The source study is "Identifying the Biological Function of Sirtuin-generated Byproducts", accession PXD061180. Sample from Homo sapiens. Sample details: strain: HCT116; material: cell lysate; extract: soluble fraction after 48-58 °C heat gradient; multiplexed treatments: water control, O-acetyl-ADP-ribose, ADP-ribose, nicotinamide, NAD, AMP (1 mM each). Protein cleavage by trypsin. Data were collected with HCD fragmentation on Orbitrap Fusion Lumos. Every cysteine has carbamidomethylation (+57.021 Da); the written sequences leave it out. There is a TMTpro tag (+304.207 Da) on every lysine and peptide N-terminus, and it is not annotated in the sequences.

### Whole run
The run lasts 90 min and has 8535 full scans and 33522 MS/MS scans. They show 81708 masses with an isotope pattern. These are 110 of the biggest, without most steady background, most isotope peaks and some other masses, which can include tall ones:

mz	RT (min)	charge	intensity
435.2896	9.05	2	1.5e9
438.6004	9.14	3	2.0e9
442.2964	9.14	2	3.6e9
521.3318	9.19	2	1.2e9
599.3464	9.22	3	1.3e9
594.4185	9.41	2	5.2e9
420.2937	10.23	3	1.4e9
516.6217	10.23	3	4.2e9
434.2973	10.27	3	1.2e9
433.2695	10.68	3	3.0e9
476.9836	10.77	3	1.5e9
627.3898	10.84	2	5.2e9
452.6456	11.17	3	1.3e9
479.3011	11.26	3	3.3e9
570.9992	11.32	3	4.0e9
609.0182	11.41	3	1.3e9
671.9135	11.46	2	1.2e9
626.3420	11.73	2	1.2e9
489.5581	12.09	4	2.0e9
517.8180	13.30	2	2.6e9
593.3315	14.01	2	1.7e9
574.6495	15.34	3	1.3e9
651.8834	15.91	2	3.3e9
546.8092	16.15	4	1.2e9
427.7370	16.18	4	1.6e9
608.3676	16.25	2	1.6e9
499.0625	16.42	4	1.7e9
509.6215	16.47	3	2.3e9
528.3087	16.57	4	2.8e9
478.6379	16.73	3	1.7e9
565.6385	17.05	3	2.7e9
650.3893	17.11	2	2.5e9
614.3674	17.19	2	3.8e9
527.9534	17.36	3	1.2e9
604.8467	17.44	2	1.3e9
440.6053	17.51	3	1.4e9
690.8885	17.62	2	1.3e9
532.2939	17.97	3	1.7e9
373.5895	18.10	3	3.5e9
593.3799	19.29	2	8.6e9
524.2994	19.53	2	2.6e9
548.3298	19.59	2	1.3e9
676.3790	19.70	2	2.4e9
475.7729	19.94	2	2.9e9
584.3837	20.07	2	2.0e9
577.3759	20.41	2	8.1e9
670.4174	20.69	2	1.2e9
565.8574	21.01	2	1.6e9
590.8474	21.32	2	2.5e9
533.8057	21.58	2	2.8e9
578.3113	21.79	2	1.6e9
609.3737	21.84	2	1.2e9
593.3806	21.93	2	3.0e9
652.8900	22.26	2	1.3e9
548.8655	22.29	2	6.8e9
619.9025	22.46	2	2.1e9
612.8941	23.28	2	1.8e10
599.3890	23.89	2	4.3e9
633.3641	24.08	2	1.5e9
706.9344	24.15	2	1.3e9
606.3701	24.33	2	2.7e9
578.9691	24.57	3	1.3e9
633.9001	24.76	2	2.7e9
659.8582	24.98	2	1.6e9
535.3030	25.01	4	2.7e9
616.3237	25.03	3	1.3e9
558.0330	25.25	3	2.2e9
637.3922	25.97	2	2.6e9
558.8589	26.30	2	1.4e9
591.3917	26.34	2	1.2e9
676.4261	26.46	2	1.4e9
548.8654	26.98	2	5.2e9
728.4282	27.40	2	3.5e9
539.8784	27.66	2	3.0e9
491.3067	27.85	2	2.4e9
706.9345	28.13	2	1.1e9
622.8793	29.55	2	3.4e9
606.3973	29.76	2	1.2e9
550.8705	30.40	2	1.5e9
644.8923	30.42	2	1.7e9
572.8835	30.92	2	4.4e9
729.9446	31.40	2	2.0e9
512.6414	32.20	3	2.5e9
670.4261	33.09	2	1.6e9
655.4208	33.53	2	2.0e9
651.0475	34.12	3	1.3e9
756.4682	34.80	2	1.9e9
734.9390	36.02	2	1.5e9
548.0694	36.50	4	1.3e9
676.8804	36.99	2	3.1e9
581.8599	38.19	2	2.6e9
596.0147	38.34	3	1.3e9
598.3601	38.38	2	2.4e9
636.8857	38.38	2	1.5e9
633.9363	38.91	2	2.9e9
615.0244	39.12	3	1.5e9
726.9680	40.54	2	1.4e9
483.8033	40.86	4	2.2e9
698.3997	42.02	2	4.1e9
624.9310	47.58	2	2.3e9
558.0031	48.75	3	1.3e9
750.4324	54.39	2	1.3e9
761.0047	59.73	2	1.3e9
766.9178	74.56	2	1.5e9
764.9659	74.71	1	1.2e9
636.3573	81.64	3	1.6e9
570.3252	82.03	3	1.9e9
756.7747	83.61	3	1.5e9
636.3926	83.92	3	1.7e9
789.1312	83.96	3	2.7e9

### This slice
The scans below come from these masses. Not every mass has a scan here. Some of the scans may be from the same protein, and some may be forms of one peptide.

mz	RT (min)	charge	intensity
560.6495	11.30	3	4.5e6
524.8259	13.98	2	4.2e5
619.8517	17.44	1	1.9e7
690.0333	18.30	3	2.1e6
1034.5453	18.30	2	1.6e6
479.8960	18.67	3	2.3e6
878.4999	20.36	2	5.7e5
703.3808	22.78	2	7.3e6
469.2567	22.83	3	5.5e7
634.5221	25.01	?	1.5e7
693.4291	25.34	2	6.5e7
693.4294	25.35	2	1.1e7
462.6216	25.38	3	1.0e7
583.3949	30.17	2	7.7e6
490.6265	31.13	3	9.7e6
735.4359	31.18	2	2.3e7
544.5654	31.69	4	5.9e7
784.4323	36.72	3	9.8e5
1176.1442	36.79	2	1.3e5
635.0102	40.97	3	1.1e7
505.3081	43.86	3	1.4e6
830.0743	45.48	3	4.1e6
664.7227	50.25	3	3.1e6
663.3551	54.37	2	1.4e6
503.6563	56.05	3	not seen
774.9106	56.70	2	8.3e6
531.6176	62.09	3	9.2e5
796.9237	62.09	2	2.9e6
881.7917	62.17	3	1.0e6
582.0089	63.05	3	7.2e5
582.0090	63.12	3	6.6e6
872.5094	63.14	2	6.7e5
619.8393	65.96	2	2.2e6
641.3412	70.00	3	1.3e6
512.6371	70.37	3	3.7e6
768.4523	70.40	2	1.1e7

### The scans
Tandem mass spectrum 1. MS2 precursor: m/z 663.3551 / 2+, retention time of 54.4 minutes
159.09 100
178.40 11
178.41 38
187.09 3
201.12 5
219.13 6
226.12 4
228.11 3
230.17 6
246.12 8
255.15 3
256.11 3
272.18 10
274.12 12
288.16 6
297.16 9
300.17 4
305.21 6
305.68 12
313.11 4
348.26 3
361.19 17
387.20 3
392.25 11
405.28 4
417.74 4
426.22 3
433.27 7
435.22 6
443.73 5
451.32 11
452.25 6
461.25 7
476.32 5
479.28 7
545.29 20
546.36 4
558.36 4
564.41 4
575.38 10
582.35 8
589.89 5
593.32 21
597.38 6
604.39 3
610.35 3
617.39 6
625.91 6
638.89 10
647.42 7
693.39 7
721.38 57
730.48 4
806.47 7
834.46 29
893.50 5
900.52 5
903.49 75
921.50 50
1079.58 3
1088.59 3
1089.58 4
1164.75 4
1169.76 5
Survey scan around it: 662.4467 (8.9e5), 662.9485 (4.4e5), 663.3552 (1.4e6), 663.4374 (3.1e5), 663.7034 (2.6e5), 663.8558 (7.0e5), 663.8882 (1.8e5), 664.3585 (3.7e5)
Proposed sequence: SSNQLSWLS
How sure: 99%
Protein: E3 ubiquitin-protein ligase HUWE1 (HUWE1, Q7Z6Z7)
Annotated peaks: 159.09 is immonium W, 201.12 is y2-H2O, 219.13 is y2, 246.12 is internal-SW-CO, 256.11 is internal-SW-H2O, 272.18 is internal-WL-CO, 274.12 is internal-SW, 300.17 is internal-WL, 305.21 is whole tag, 387.20 is y3-H2O, 392.25 is b1, 479.28 is b2, 593.32 is b3, 693.39 is a4, 721.38 is b4, 806.47 is a5, 834.46 is b5, 893.50 is a6, 903.49 is b6-H2O, 921.50 is b6

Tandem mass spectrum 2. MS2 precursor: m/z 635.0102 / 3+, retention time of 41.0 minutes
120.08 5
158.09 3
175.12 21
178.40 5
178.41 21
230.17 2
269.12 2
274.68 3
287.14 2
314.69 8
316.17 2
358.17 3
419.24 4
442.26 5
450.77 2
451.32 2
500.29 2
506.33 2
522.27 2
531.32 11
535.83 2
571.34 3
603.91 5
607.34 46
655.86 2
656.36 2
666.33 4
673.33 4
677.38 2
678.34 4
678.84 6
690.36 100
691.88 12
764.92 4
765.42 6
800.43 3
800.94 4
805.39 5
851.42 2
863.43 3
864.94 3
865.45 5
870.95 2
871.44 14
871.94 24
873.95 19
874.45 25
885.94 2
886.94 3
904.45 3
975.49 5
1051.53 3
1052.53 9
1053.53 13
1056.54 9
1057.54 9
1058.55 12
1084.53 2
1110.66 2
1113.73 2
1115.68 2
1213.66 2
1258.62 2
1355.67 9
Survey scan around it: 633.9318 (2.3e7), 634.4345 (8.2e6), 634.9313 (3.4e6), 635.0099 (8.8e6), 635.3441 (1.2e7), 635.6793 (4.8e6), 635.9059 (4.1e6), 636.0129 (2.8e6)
Proposed sequence: SRPPWAVDPAFAER
How sure: 99%
Protein: PDZ and LIM domain protein 7 (PDLIM7, Q9NR12)
Annotated peaks: 120.08 is immonium F, 158.09 is y1-NH3, 175.12 is y1, 274.68 is b2^2+, 287.14 is y2-NH3, 314.69 is b3-NH3^2+, 316.17 is internal-PAF, 358.17 is y3-NH3, 500.29 is b6^2+, 522.27 is y4, 531.32 is b2-NH3, 607.34 is b8^2+, 655.86 is b9^2+, 656.36 is b9^2+ iso1, 666.33 is internal-PPWAVD, 673.33 is y6-NH3, 678.34 is y12^2+, 678.84 is y12^2+ iso1, 690.36 is y6, 764.92 is b11^2+, 765.42 is b11^2+ iso1, 800.43 is b12^2+, 800.94 is b12^2+ iso1, 805.39 is y7, 904.45 is y8, 975.49 is y9, 1213.66 is b8, 1258.62 is y11, 1355.67 is y12

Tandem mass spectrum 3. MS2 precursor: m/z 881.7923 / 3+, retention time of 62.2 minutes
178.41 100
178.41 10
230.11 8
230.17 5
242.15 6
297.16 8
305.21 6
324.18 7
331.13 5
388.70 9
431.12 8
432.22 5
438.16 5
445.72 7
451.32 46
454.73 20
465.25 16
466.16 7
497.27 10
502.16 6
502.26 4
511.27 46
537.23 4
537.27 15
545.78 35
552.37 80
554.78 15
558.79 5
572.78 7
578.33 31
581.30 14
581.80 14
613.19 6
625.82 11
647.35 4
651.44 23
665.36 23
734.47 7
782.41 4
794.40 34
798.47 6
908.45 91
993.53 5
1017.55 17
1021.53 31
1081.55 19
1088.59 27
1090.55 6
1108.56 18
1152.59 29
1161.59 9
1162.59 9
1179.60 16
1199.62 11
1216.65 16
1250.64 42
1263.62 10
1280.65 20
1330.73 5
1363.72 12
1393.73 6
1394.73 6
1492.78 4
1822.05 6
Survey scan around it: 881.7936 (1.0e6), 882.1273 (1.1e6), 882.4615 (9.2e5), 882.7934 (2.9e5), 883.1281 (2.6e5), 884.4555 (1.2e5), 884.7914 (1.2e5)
Proposed sequence: CLSENISAAIQAN[Ammonia-loss]GEM[Oxidation]VTK
How sure: 70%
Protein: Exportin-1 (XPO1, O14980), if the peptide is right
Annotated peaks: 230.11 is internal-SAA, 242.15 is internal-IQ, 305.21 is whole tag, 331.13 is internal-SEN, 431.12 is internal-N[Ammonia-loss]GEM[Oxidation], 451.32 is y1, 465.25 is b1, 552.37 is y2, 578.33 is b2, 647.35 is b3-H2O, 651.44 is y3, 665.36 is b3, 734.47 is y4-CH4SO, 794.40 is b4, 798.47 is y4, 908.45 is b5, 993.53 is a6, 1017.55 is y7-CH4SO, 1021.53 is b6, 1081.55 is y7, 1088.59 is y8-CH4SO, 1090.55 is b7-H2O, 1108.56 is b7, 1152.59 is y8, 1161.59 is b8-H2O, 1162.59 is b8-H2O iso1, 1179.60 is b8, 1216.65 is y9-CH4SO, 1250.64 is b9, 1263.62 is y9-NH3, 1280.65 is y9, 1363.72 is b10, 1393.73 is y10, 1394.73 is y10 iso1

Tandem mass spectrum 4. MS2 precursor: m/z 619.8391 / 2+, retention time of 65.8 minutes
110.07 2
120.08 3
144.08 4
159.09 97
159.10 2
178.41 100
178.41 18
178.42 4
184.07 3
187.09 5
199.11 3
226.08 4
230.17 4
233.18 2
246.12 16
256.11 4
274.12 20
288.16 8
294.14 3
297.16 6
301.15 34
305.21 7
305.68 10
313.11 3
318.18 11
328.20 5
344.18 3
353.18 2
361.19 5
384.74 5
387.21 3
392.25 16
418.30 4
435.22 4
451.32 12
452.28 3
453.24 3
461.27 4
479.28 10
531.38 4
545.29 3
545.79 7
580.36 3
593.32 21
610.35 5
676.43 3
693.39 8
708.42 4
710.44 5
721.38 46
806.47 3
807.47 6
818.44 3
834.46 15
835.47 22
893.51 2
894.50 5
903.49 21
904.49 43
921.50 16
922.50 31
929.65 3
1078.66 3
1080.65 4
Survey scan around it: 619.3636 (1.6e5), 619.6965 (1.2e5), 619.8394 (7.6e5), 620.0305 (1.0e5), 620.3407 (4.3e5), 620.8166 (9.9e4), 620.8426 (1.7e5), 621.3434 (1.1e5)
Against scan 1, this peptide measures about 87.03 Da lighter. Recurring here: scan 1's b1, b2, b3, b4, b5 and b6.
Proposed sequence: SSNQLSWL
How sure: 99%
Protein: E3 ubiquitin-protein ligase HUWE1 (HUWE1, Q7Z6Z7)
Annotated peaks: 159.09 is immonium W, 246.12 is internal-SW-CO, 256.11 is internal-SW-H2O, 274.12 is internal-SW, 305.21 is whole tag, 318.18 is y2, 392.25 is b1, 461.27 is b2-H2O, 479.28 is b2, 593.32 is b3, 693.39 is a4, 721.38 is b4, 806.47 is a5, 834.46 is b5, 893.51 is a6, 903.49 is b6-H2O, 921.50 is b6

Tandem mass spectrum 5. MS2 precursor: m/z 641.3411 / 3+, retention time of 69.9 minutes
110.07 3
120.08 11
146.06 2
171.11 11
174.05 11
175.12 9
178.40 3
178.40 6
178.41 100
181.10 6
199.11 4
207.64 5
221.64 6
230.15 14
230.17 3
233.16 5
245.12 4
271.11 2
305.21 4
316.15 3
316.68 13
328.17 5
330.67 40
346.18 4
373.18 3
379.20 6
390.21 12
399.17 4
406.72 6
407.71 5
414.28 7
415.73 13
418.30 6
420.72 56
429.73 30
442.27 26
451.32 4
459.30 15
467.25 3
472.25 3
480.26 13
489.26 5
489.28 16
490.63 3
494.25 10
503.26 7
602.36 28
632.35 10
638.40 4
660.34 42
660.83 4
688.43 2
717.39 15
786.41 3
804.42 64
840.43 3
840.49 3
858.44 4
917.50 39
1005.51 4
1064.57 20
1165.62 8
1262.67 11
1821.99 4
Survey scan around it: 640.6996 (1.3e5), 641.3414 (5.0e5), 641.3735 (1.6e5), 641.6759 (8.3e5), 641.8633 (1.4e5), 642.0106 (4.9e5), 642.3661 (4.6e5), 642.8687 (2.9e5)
Proposed sequence: HW[Dioxidation]PTFISDIVGASR
How sure: 90%
Protein: Exportin-1 (XPO1, O14980)
Annotated peaks: 110.07 is immonium H, 120.08 is immonium F, 171.11 is internal-PT-CO, 175.12 is y1, 181.10 is internal-PT-H2O, 199.11 is internal-PT, 221.64 is b1^2+, 245.12 is y2-NH3, 305.21 is whole tag, 316.15 is internal-ISD, 328.17 is internal-PTF-H2O, 330.67 is b2^2+, 346.18 is internal-PTF, 373.18 is y4-NH3, 379.20 is b3^2+, 390.21 is y4, 414.28 is a1, 420.72 is b4-H2O^2+, 429.73 is b4^2+, 442.27 is b1, 472.25 is y5-NH3, 489.28 is y5, 494.25 is b5-H2O^2+, 503.26 is b5^2+, 602.36 is y6, 632.35 is a2, 660.34 is b2, 660.83 is b8^2+, 717.39 is y7, 786.41 is y8-H2O, 804.42 is y8, 840.43 is b4-H2O, 858.44 is b4, 917.50 is y9, 1005.51 is b5, 1064.57 is y10, 1165.62 is y11, 1262.67 is y12

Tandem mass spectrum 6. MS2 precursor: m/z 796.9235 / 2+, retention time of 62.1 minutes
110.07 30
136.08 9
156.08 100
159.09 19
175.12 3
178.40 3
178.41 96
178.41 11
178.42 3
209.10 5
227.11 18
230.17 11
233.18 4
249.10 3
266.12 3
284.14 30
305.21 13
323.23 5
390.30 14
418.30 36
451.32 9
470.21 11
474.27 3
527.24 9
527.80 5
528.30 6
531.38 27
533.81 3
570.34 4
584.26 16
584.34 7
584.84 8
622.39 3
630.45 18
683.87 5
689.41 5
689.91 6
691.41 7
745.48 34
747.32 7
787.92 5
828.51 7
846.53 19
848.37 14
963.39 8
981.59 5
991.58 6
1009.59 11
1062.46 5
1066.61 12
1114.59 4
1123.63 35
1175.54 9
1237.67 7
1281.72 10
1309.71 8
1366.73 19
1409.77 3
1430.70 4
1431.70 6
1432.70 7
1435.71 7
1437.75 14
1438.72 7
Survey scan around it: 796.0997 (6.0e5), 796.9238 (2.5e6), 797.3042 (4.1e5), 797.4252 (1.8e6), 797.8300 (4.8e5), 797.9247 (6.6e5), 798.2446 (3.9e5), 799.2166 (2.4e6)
Proposed sequence: IIVDTYGGWGAH
How sure: 99%
Protein: S-adenosylmethionine synthase isoform type-2 (MAT2A, P31153) (or a close relative)
Annotated peaks: 110.07 is immonium H, 136.08 is immonium Y, 156.08 is y1, 159.09 is immonium W, 209.10 is y2-H2O, 227.11 is y2, 266.12 is y3-H2O, 284.14 is y3, 305.21 is whole tag, 390.30 is a1, 418.30 is b1, 470.21 is y4, 527.24 is y5, 531.38 is b2, 584.26 is y6, 630.45 is b3, 745.48 is b4, 747.32 is y7, 787.92 is p-H2O^2+, 828.51 is b5-H2O, 846.53 is b5, 848.37 is y8, 963.39 is y9, 981.59 is a6, 991.58 is b6-H2O, 1009.59 is b6, 1062.46 is y10, 1066.61 is b7, 1123.63 is b8, 1175.54 is y11, 1281.72 is a9, 1309.71 is b9, 1366.73 is b10

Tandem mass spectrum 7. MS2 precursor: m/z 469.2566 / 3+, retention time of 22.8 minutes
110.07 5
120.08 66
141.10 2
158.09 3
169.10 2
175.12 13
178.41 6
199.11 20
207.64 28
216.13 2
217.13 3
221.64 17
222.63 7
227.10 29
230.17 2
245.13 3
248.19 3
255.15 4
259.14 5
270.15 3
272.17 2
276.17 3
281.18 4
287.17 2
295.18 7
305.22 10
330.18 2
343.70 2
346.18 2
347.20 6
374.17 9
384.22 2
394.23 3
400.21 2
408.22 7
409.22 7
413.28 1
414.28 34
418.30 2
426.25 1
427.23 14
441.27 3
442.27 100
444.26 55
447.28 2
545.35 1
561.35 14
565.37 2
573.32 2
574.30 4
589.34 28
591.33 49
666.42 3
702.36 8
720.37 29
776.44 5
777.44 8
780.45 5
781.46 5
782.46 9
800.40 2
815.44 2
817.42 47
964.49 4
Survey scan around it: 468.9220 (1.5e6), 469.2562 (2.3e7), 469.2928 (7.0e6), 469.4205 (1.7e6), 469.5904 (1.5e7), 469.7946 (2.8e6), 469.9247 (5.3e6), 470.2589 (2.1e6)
Proposed sequence: HFPEFPATR
How sure: 99%
Protein: Coiled-coil domain-containing protein 50 (CCDC50, Q8IVM0)
Annotated peaks: 110.07 is immonium H, 120.08 is immonium F, 141.10 is internal-PA-CO, 158.09 is y1-NH3, 169.10 is internal-PA, 175.12 is y1, 199.11 is internal-PE-CO, 217.13 is internal-FP-CO, 221.64 is b1^2+, 222.63 is y4^2+, 227.10 is internal-PE, 245.13 is internal-FP, 259.14 is y2-NH3, 270.15 is internal-PAT, 276.17 is y2, 295.18 is b2^2+, 305.22 is whole tag, 330.18 is y3-NH3, 343.70 is b3^2+, 347.20 is y3, 374.17 is internal-FPE, 400.21 is y7-H2O^2+, 408.22 is b4^2+, 409.22 is y7^2+, 414.28 is a1, 426.25 is y4-H2O, 427.23 is y4-NH3, 442.27 is b1, 444.26 is y4, 561.35 is a2, 573.32 is y5-H2O, 574.30 is y5-NH3, 589.34 is b2, 591.33 is y5, 702.36 is y6-H2O, 720.37 is y6, 800.40 is y7-NH3, 815.44 is b4, 817.42 is y7, 964.49 is y8

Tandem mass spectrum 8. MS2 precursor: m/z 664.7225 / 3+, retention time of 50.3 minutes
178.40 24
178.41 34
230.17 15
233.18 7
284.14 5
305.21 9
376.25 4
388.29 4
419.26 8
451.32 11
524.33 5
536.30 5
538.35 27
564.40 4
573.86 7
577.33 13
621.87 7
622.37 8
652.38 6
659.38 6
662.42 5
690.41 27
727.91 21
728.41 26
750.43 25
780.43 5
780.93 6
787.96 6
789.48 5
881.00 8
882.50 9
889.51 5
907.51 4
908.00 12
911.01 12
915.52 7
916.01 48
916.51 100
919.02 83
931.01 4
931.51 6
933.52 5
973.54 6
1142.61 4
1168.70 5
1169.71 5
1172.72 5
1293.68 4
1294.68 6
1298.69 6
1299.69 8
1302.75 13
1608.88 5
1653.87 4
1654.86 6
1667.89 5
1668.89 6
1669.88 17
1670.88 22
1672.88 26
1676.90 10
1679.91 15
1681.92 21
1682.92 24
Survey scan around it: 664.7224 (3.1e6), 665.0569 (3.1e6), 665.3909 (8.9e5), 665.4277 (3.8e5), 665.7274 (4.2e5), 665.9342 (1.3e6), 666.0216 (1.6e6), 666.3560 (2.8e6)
Proposed sequence: NGTLPWLRPDSK
How sure: 99%
Protein: S-adenosylmethionine synthase isoform type-2 (MAT2A, P31153)
Annotated peaks: 305.21 is whole tag, 419.26 is b1, 451.32 is y1, 538.35 is y2, 577.33 is b3, 621.87 is b8^2+, 622.37 is b8^2+ iso1, 662.42 is a4, 690.41 is b4, 727.91 is b10^2+, 728.41 is b10^2+ iso1, 750.43 is y4, 889.51 is y5-NH3, 973.54 is b6, 1302.75 is y8

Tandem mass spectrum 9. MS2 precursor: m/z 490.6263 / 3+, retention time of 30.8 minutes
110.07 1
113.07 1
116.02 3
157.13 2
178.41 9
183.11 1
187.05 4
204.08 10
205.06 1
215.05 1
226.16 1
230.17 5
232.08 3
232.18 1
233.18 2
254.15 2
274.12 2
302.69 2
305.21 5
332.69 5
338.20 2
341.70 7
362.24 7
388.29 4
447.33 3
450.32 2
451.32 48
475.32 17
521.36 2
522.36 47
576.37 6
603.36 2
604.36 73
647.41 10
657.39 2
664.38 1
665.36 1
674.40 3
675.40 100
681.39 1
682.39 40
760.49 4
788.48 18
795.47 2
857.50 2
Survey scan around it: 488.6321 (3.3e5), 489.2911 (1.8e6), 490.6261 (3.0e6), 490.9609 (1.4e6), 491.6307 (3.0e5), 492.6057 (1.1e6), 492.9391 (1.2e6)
Proposed sequence: GLEAICAK
How sure: 99%
Protein: Delta(24)-sterol reductase (DHCR24, Q15392)
Annotated peaks: 204.08 is internal-CA-CO, 226.16 is y1^2+, 232.08 is internal-CA, 274.12 is internal-IC, 305.21 is whole tag, 341.70 is y3^2+, 362.24 is b1, 447.33 is a2, 451.32 is y1, 475.32 is b2, 522.36 is y2, 576.37 is a3, 604.36 is b3, 647.41 is a4, 657.39 is b4-H2O, 664.38 is y3-H2O, 665.36 is y3-NH3, 675.40 is b4, 682.39 is y3, 760.49 is a5, 788.48 is b5, 795.47 is y4

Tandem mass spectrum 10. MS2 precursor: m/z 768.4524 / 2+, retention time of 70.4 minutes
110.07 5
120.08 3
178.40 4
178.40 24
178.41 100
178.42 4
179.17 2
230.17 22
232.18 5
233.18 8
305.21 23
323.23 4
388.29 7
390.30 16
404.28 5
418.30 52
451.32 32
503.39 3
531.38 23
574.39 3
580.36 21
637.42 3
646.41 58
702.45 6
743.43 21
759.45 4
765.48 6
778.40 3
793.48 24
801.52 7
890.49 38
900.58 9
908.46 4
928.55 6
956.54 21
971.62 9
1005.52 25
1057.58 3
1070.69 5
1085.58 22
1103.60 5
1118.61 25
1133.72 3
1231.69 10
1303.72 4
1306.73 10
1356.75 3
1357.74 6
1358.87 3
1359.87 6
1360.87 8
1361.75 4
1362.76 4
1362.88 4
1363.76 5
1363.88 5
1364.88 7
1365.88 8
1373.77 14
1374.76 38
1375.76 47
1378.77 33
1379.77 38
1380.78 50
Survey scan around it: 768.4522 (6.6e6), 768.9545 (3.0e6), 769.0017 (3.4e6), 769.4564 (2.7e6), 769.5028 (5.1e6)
Proposed sequence: LIDFYEK
How sure: 85%
Alternative assignments: LLDFYEK, 5%; ILDFYEK, 5%
The sequence fits with Ile and with Leu.
Protein: E3 ubiquitin-protein ligase HUWE1 (HUWE1, Q7Z6Z7) (or a close relative)
Annotated peaks for the leading candidate: 120.08 is immonium F, 305.21 is whole tag, 390.30 is a1, 418.30 is b1, 451.32 is y1, 503.39 is a2, 531.38 is b2, 580.36 is y2, 646.41 is b3, 743.43 is y3, 759.45 is p-H2O^2+, 765.48 is a4, 793.48 is b4, 890.49 is y4, 928.55 is a5, 956.54 is b5, 1005.52 is y5, 1057.58 is a6, 1085.58 is b6, 1118.61 is y6

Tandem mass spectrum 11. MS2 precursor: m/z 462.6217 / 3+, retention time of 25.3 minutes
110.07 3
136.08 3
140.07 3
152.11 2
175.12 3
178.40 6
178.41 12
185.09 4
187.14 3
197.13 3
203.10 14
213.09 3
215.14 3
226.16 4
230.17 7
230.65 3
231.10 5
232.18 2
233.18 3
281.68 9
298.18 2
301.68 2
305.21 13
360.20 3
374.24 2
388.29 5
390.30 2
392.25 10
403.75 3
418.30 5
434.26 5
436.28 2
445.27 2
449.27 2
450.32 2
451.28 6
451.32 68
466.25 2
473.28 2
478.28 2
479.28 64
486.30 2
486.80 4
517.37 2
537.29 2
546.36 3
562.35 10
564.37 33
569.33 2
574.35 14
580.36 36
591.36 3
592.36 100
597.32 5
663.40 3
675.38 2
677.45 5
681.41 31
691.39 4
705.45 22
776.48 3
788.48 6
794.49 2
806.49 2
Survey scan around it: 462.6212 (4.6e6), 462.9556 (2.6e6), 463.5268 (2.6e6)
Proposed sequence: SSLLTEK
How sure: 98%
Protein: E3 ubiquitin-protein ligase HUWE1 (HUWE1, Q7Z6Z7)
Annotated peaks: 187.14 is internal-LT-CO, 197.13 is internal-LT-H2O, 203.10 is internal-TE-CO, 213.09 is internal-TE-H2O, 215.14 is internal-LT, 226.16 is y1^2+, 231.10 is internal-TE, 281.68 is y2-H2O^2+, 305.21 is whole tag, 392.25 is b1, 451.28 is a2, 451.32 is y1, 479.28 is b2, 562.35 is y2-H2O, 564.37 is a3, 574.35 is b3-H2O, 580.36 is y2, 592.36 is b3, 663.40 is y3-H2O, 677.45 is a4, 681.41 is y3, 705.45 is b4, 776.48 is y4-H2O, 788.48 is b5-H2O, 794.49 is y4, 806.49 is b5

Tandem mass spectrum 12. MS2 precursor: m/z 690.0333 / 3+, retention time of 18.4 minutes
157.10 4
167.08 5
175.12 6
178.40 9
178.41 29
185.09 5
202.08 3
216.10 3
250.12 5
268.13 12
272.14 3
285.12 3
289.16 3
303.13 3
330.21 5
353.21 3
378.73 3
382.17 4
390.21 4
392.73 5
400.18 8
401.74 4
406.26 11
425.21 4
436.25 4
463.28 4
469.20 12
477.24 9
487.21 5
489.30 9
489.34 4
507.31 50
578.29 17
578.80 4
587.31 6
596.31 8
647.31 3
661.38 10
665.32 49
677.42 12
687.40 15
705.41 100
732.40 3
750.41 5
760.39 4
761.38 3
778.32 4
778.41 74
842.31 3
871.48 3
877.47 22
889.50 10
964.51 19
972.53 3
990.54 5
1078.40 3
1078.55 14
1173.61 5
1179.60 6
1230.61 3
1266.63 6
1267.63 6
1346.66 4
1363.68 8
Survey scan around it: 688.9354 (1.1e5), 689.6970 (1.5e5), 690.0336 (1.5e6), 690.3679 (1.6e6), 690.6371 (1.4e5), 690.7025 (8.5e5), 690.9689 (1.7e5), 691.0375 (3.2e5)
Proposed sequence: TTPTPSTNSVLSTSTNR
How sure: 99%
Protein: Serine/threonine-protein kinase MARK2 (MARK2, Q7KZI7)
Annotated peaks: 157.10 is internal-PS-CO, 167.08 is internal-PS-H2O, 175.12 is y1, 185.09 is internal-PS, 202.08 is internal-NS, 216.10 is internal-TN, 272.14 is y2-NH3, 285.12 is internal-STN-H2O, 289.16 is y2, 303.13 is internal-STN, 390.21 is y3, 400.18 is internal-PSTN, 406.26 is b1, 477.24 is y4, 487.21 is internal-PSTNS, 489.30 is b2-H2O, 507.31 is b2, 578.29 is y5, 647.31 is y6-H2O, 665.32 is y6, 677.42 is a4, 687.40 is b4-H2O, 705.41 is b4, 760.39 is y7-H2O, 761.38 is y7-NH3, 778.41 is y7, 871.48 is b6-H2O, 877.47 is y8, 889.50 is b6, 964.51 is y9, 972.53 is b7-H2O, 990.54 is b7, 1078.55 is y10, 1173.61 is b9-H2O, 1179.60 is y11, 1266.63 is y12, 1267.63 is y12 iso1, 1346.66 is y13-NH3, 1363.68 is y13

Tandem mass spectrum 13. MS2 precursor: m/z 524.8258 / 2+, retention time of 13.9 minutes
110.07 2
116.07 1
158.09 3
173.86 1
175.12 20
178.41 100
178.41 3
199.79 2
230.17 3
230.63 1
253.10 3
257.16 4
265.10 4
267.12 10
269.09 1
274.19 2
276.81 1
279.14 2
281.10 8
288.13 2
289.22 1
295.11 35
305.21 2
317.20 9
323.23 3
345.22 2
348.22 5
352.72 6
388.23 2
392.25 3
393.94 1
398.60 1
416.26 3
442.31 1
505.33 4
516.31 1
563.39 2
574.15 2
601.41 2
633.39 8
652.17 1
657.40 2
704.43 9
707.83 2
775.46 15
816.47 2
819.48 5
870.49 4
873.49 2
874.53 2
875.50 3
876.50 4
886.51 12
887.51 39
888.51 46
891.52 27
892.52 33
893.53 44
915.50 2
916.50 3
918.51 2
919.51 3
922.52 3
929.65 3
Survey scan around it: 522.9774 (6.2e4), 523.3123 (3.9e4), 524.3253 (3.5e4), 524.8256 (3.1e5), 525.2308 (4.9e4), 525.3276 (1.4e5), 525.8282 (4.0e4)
Proposed sequence: SIQAAVR
How sure: 85%
Protein: E3 ubiquitin-protein ligase HUWE1 (HUWE1, Q7Z6Z7) (or a close relative)
Annotated peaks: 158.09 is y1-NH3, 175.12 is y1, 257.16 is y2-NH3, 274.19 is y2, 305.21 is whole tag, 345.22 is y3, 392.25 is b1, 416.26 is y4, 505.33 is b2, 516.31 is p-NH3^2+, 633.39 is b3, 657.40 is y6, 704.43 is b4, 775.46 is b5, 874.53 is b6

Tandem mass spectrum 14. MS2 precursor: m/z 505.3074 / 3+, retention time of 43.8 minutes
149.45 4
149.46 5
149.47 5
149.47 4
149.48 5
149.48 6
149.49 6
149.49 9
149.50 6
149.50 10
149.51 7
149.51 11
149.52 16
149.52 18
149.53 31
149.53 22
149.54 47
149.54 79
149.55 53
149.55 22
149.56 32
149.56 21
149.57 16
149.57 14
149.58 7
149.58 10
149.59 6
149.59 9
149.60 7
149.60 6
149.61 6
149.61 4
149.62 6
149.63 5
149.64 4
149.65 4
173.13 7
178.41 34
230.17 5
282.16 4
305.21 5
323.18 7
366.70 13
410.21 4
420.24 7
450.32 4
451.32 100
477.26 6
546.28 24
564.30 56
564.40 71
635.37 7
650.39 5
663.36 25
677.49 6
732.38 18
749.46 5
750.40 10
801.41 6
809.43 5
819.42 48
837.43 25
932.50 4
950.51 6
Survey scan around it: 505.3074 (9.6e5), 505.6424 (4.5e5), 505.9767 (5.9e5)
Proposed sequence: DGSVSSLLK
How sure: 99%
Protein: Ubiquitin thioesterase OTUB2 (OTUB2, Q96DC9)
Annotated peaks: 305.21 is whole tag, 420.24 is b1, 451.32 is y1, 477.26 is b2, 546.28 is b3-H2O, 564.30 is b3, 564.40 is y2, 635.37 is a4, 663.36 is b4, 677.49 is y3, 732.38 is b5-H2O, 750.40 is b5, 809.43 is a6, 819.42 is b6-H2O, 837.43 is b6, 932.50 is b7-H2O, 950.51 is b7

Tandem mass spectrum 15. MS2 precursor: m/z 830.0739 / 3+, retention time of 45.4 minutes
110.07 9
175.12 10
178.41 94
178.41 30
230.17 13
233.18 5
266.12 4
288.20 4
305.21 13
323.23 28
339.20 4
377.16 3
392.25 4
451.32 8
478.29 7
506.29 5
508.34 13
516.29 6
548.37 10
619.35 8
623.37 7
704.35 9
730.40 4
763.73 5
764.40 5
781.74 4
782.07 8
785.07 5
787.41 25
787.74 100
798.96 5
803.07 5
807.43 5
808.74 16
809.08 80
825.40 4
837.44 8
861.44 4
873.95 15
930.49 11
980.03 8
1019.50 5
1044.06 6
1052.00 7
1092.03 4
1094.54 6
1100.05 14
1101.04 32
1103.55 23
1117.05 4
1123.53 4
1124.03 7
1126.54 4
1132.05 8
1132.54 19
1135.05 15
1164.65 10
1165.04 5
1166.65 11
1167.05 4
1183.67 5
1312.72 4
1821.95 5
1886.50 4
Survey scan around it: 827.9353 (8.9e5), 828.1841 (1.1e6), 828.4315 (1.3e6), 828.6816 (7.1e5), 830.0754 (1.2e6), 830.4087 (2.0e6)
Proposed sequence: no confident match

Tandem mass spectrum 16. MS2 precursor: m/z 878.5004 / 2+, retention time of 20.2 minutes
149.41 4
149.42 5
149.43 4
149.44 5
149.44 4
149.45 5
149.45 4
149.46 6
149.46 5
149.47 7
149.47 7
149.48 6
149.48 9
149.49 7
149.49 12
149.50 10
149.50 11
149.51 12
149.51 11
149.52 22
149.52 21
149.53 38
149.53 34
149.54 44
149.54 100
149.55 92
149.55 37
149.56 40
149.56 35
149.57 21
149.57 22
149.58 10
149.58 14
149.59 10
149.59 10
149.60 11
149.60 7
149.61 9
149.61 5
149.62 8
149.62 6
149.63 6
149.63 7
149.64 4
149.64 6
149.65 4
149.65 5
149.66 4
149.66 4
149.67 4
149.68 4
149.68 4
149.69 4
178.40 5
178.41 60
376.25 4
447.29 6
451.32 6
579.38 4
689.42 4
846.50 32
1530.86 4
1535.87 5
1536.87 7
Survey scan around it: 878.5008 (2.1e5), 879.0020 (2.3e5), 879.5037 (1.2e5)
Proposed sequence: AALEGM[Oxidation]NGIQK
How sure: 35%
Protein: E3 ubiquitin-protein ligase HUWE1 (HUWE1, Q7Z6Z7), if the peptide is right
Annotated peaks: 376.25 is b1, 447.29 is b2, 451.32 is y1, 579.38 is y2, 689.42 is b4, 846.50 is y5-NH3

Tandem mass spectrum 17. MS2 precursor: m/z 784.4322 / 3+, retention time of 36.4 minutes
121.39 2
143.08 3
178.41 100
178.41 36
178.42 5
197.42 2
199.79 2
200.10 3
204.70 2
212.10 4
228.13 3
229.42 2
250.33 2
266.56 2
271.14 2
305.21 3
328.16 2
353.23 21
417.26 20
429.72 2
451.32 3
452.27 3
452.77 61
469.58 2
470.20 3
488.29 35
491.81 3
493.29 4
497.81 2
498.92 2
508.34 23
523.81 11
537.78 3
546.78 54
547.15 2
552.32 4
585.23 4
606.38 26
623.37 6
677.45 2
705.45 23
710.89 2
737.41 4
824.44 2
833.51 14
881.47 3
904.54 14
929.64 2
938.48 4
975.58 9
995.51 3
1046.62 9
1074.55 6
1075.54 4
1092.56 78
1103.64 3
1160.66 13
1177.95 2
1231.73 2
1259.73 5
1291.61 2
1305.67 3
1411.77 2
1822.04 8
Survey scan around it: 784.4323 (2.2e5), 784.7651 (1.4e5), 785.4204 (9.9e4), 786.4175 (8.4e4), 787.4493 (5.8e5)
Proposed sequence: TSIVQAAAGGVPGGGSNN[Deamidated]GK
How sure: 99%
Protein: PDZ and LIM domain protein 7 (PDLIM7, Q9NR12)
Annotated peaks: 143.08 is internal-AA, 200.10 is internal-QA, 212.10 is internal-PGG, 228.13 is internal-VQ, 271.14 is internal-QAA, 305.21 is whole tag, 451.32 is y1, 470.20 is internal-PGGGSN, 493.29 is b2, 508.34 is y2, 537.78 is y9-H2O^2+, 546.78 is y9^2+, 606.38 is b3, 623.37 is y3, 677.45 is a4, 705.45 is b4, 737.41 is y4, 824.44 is y5, 833.51 is b5, 881.47 is y6, 904.54 is b6, 938.48 is y7, 975.58 is b7, 995.51 is y8, 1046.62 is b8, 1074.55 is y9-H2O, 1075.54 is y9-NH3, 1092.56 is y9, 1103.64 is b9, 1160.66 is b10, 1231.73 is a11, 1259.73 is b11, 1305.67 is y12

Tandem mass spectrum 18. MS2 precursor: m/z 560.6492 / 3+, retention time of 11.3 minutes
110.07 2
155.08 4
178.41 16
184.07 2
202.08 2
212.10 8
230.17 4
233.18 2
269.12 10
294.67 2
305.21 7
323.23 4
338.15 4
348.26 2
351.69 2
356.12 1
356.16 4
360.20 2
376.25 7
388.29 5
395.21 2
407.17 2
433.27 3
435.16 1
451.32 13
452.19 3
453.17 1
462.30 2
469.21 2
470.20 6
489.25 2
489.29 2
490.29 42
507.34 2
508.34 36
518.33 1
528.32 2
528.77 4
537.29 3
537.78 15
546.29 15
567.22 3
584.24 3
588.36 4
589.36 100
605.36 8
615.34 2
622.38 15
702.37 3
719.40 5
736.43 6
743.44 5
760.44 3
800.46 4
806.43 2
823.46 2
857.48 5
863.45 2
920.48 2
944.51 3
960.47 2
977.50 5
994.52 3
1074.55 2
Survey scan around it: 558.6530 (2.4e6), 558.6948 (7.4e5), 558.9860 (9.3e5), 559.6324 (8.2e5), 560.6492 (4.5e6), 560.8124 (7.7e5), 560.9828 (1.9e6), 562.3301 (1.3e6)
Proposed sequence: AGGVPGGGSNNGK
How sure: 99%
Protein: PDZ and LIM domain protein 7 (PDLIM7, Q9NR12)
Annotated peaks: 155.08 is internal-PG, 184.07 is internal-SN-H2O, 202.08 is internal-SN, 212.10 is internal-PGG, 269.12 is internal-PGGG, 305.21 is whole tag, 348.26 is a1, 356.16 is internal-PGGGS, 360.20 is y4-NH3^2+, 376.25 is b1, 433.27 is b2, 451.32 is y1, 462.30 is a3, 470.20 is internal-PGGGSN, 489.25 is y8-NH3^2+, 490.29 is b3, 508.34 is y2, 537.29 is y9-H2O^2+, 537.78 is y9-NH3^2+, 546.29 is y9^2+, 589.36 is b4, 605.36 is y3-NH3, 622.38 is y3, 719.40 is y4-NH3, 736.43 is y4, 743.44 is b6, 800.46 is b7, 806.43 is y5-NH3, 823.46 is y5, 857.48 is b8, 863.45 is y6-NH3, 920.48 is y7-NH3, 944.51 is b9, 977.50 is y8-NH3, 994.52 is y8, 1074.55 is y9-NH3

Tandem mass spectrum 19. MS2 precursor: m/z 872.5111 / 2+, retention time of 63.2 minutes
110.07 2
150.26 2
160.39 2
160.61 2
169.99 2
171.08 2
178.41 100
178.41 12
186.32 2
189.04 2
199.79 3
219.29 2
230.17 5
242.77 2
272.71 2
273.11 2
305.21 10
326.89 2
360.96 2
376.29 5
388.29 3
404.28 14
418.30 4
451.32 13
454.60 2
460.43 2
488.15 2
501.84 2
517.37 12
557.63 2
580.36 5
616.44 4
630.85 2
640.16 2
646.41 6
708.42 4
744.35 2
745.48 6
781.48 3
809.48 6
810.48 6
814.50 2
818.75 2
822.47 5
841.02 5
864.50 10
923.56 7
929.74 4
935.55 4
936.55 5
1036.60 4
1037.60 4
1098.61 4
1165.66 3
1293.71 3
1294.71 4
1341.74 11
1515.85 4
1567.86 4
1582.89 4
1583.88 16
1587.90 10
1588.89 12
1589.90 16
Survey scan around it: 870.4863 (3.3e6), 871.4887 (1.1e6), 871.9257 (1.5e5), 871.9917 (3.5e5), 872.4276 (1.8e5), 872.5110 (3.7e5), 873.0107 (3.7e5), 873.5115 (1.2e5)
Proposed sequence: VLEYLNQEK
How sure: 99%
Protein: Secretogranin-2 (SCG2, P13521)
Annotated peaks: 305.21 is whole tag, 376.29 is a1, 404.28 is b1, 451.32 is y1, 517.37 is b2, 580.36 is y2, 646.41 is b3, 708.42 is y3, 781.48 is a4, 809.48 is b4, 810.48 is b4 iso1, 822.47 is y4, 935.55 is y5, 1036.60 is b6, 1037.60 is b6 iso1, 1098.61 is y6, 1293.71 is b8

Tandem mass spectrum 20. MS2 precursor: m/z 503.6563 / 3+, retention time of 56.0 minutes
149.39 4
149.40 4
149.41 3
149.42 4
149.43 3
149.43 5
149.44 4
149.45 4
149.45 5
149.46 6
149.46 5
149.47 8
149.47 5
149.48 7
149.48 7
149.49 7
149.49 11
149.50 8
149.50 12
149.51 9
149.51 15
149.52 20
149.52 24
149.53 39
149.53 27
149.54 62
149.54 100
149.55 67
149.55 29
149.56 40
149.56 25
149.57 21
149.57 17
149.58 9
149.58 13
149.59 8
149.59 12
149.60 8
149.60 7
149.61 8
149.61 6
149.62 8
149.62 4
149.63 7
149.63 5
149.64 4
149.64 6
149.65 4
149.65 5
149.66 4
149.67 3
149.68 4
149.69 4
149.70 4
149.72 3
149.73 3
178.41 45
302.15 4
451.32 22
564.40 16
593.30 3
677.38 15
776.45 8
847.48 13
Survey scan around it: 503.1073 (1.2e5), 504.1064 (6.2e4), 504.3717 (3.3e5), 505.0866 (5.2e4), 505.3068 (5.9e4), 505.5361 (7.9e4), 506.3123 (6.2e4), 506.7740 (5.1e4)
Proposed sequence: unassigned

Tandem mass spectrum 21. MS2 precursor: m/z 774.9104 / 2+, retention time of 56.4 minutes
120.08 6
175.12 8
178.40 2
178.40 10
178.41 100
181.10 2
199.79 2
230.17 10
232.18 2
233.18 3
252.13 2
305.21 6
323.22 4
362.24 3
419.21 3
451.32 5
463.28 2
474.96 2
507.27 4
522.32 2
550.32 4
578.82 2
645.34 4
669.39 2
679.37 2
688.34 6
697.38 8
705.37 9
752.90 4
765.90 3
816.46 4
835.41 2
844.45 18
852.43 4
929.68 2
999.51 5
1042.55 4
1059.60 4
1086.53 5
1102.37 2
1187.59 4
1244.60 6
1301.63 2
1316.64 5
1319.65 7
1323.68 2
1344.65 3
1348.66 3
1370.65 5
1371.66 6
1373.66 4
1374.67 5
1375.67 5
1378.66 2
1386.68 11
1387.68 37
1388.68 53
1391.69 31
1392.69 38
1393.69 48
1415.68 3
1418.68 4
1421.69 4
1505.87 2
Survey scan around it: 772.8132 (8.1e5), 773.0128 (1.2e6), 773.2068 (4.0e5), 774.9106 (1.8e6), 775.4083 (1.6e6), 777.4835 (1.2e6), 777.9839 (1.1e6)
Proposed sequence: GTSFFPTAGGFR
How sure: 99%
Protein: Claspin (CLSPN, Q9HAW4)
Annotated peaks: 120.08 is immonium F, 175.12 is y1, 305.21 is whole tag, 362.24 is b1, 419.21 is y4-NH3, 463.28 is b2, 507.27 is y5, 522.32 is a3, 550.32 is b3, 669.39 is a4, 679.37 is b4-H2O, 688.34 is y7-NH3, 697.38 is b4, 705.37 is y7, 765.90 is p-H2O^2+, 816.46 is a5, 835.41 is y8-NH3, 844.45 is b5, 852.43 is y8, 999.51 is y9, 1042.55 is b7, 1086.53 is y10, 1187.59 is y11

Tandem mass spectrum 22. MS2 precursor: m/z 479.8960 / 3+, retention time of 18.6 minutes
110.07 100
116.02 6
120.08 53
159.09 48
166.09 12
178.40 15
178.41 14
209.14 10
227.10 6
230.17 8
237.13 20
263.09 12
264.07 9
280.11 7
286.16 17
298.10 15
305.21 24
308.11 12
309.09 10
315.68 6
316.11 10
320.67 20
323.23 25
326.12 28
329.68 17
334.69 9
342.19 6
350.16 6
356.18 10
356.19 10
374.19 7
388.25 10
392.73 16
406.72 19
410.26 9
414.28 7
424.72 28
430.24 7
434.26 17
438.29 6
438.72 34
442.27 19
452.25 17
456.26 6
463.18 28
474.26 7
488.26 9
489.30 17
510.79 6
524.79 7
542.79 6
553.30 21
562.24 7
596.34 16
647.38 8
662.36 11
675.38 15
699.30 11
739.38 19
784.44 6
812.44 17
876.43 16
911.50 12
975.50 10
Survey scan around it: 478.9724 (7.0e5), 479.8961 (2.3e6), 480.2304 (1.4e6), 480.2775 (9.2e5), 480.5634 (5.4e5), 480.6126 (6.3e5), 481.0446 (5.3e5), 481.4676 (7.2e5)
Proposed sequence: M[Oxidation]TWHVHCF
How sure: 99%
Protein: PDZ and LIM domain protein 7 (PDLIM7, Q9NR12)
Annotated peaks: 110.07 is immonium H, 120.08 is immonium F, 159.09 is immonium W, 166.09 is y1, 209.14 is internal-HV-CO, 237.13 is internal-HV, 298.10 is internal-HC, 305.21 is whole tag, 308.11 is y2-H2O, 326.12 is y2, 350.16 is y5^2+, 374.19 is internal-HVH, 438.72 is b4^2+, 452.25 is b1, 463.18 is y3, 488.26 is b5^2+, 489.30 is b2-CH4SO, 553.30 is b2, 562.24 is y4, 675.38 is b3-CH4SO, 699.30 is y5, 739.38 is b3, 812.44 is b4-CH4SO, 876.43 is b4, 911.50 is b5-CH4SO, 975.50 is b5

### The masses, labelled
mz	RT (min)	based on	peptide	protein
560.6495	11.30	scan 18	AGGVPGGGSNNGK	PDLIM7
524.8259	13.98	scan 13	SIQAAVR	HUWE1 (or a close relative)
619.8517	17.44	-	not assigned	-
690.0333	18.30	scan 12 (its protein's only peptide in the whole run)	TTPTPSTNSVLSTSTNR	MARK2 (rests on one peptide)
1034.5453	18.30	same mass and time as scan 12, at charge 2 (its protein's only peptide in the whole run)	TTPTPSTNSVLSTSTNR	MARK2 (rests on one peptide)
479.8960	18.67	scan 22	M[Oxidation]TWHVHCF	PDLIM7
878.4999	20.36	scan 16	AALEGM[Oxidation]NGIQK (only a guess)	HUWE1, if the peptide is right
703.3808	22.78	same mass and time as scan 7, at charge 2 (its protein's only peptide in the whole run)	HFPEFPATR	CCDC50 (rests on one peptide)
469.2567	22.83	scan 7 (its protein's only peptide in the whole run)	HFPEFPATR	CCDC50 (rests on one peptide)
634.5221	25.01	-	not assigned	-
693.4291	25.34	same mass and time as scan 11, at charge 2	SSLLTEK	HUWE1
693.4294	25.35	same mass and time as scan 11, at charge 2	SSLLTEK	HUWE1
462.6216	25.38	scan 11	SSLLTEK	HUWE1
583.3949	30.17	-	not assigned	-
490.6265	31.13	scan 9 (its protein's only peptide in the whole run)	GLEAICAK	DHCR24 (rests on one peptide)
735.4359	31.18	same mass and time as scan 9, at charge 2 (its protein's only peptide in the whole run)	GLEAICAK	DHCR24 (rests on one peptide)
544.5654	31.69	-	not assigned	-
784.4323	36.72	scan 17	TSIVQAAAGGVPGGGSNN[Deamidated]GK	PDLIM7
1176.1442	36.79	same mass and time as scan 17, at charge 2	TSIVQAAAGGVPGGGSNN[Deamidated]GK	PDLIM7
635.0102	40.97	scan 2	SRPPWAVDPAFAER	PDLIM7
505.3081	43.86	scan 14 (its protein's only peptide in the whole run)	DGSVSSLLK	OTUB2 (rests on one peptide)
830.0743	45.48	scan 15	not assigned	-
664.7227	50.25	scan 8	NGTLPWLRPDSK	MAT2A
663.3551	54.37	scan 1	SSNQLSWLS	HUWE1
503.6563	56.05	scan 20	not assigned	-
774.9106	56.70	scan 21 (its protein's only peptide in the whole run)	GTSFFPTAGGFR	CLSPN (rests on one peptide)
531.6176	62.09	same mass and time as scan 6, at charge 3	IIVDTYGGWGAH	MAT2A (or a close relative)
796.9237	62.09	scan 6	IIVDTYGGWGAH	MAT2A (or a close relative)
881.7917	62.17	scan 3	CLSENISAAIQAN[Ammonia-loss]GEM[Oxidation]VTK (uncertain)	XPO1, if the peptide is right
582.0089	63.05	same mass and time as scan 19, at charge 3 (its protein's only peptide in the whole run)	VLEYLNQEK	SCG2 (rests on one peptide)
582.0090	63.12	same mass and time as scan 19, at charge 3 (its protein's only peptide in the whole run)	VLEYLNQEK	SCG2 (rests on one peptide)
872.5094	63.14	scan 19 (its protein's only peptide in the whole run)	VLEYLNQEK	SCG2 (rests on one peptide)
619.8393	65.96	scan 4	SSNQLSWL	HUWE1
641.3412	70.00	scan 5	HW[Dioxidation]PTFISDIVGASR	XPO1
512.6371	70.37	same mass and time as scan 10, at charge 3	LIDFYEK	HUWE1 (or a close relative)
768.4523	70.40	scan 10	LIDFYEK	HUWE1 (or a close relative)

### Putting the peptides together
- Scans 1, 4, 10, 11 and 13: 5 peptides of E3 ubiquitin-protein ligase HUWE1 (HUWE1, Q7Z6Z7). These scans cover residues 1589-1595, 3279-3287, 3446-3452 and 3760-3766 of its 4374 residues. 2 of the peptides could also come from a close relative. Scan 16 may belong here too.
- Scans 2, 17, 18 and 22: 4 peptides of PDZ and LIM domain protein 7 (PDLIM7, Q9NR12). These scans cover residues 220-233, 259-278 and 358-365 of its 457 residues.
- Scans 6 and 8: 2 peptides of S-adenosylmethionine synthase isoform type-2 (MAT2A, P31153). These scans cover residues 170-181 and 266-277 of its 395 residues. 1 of the peptides could also come from a close relative.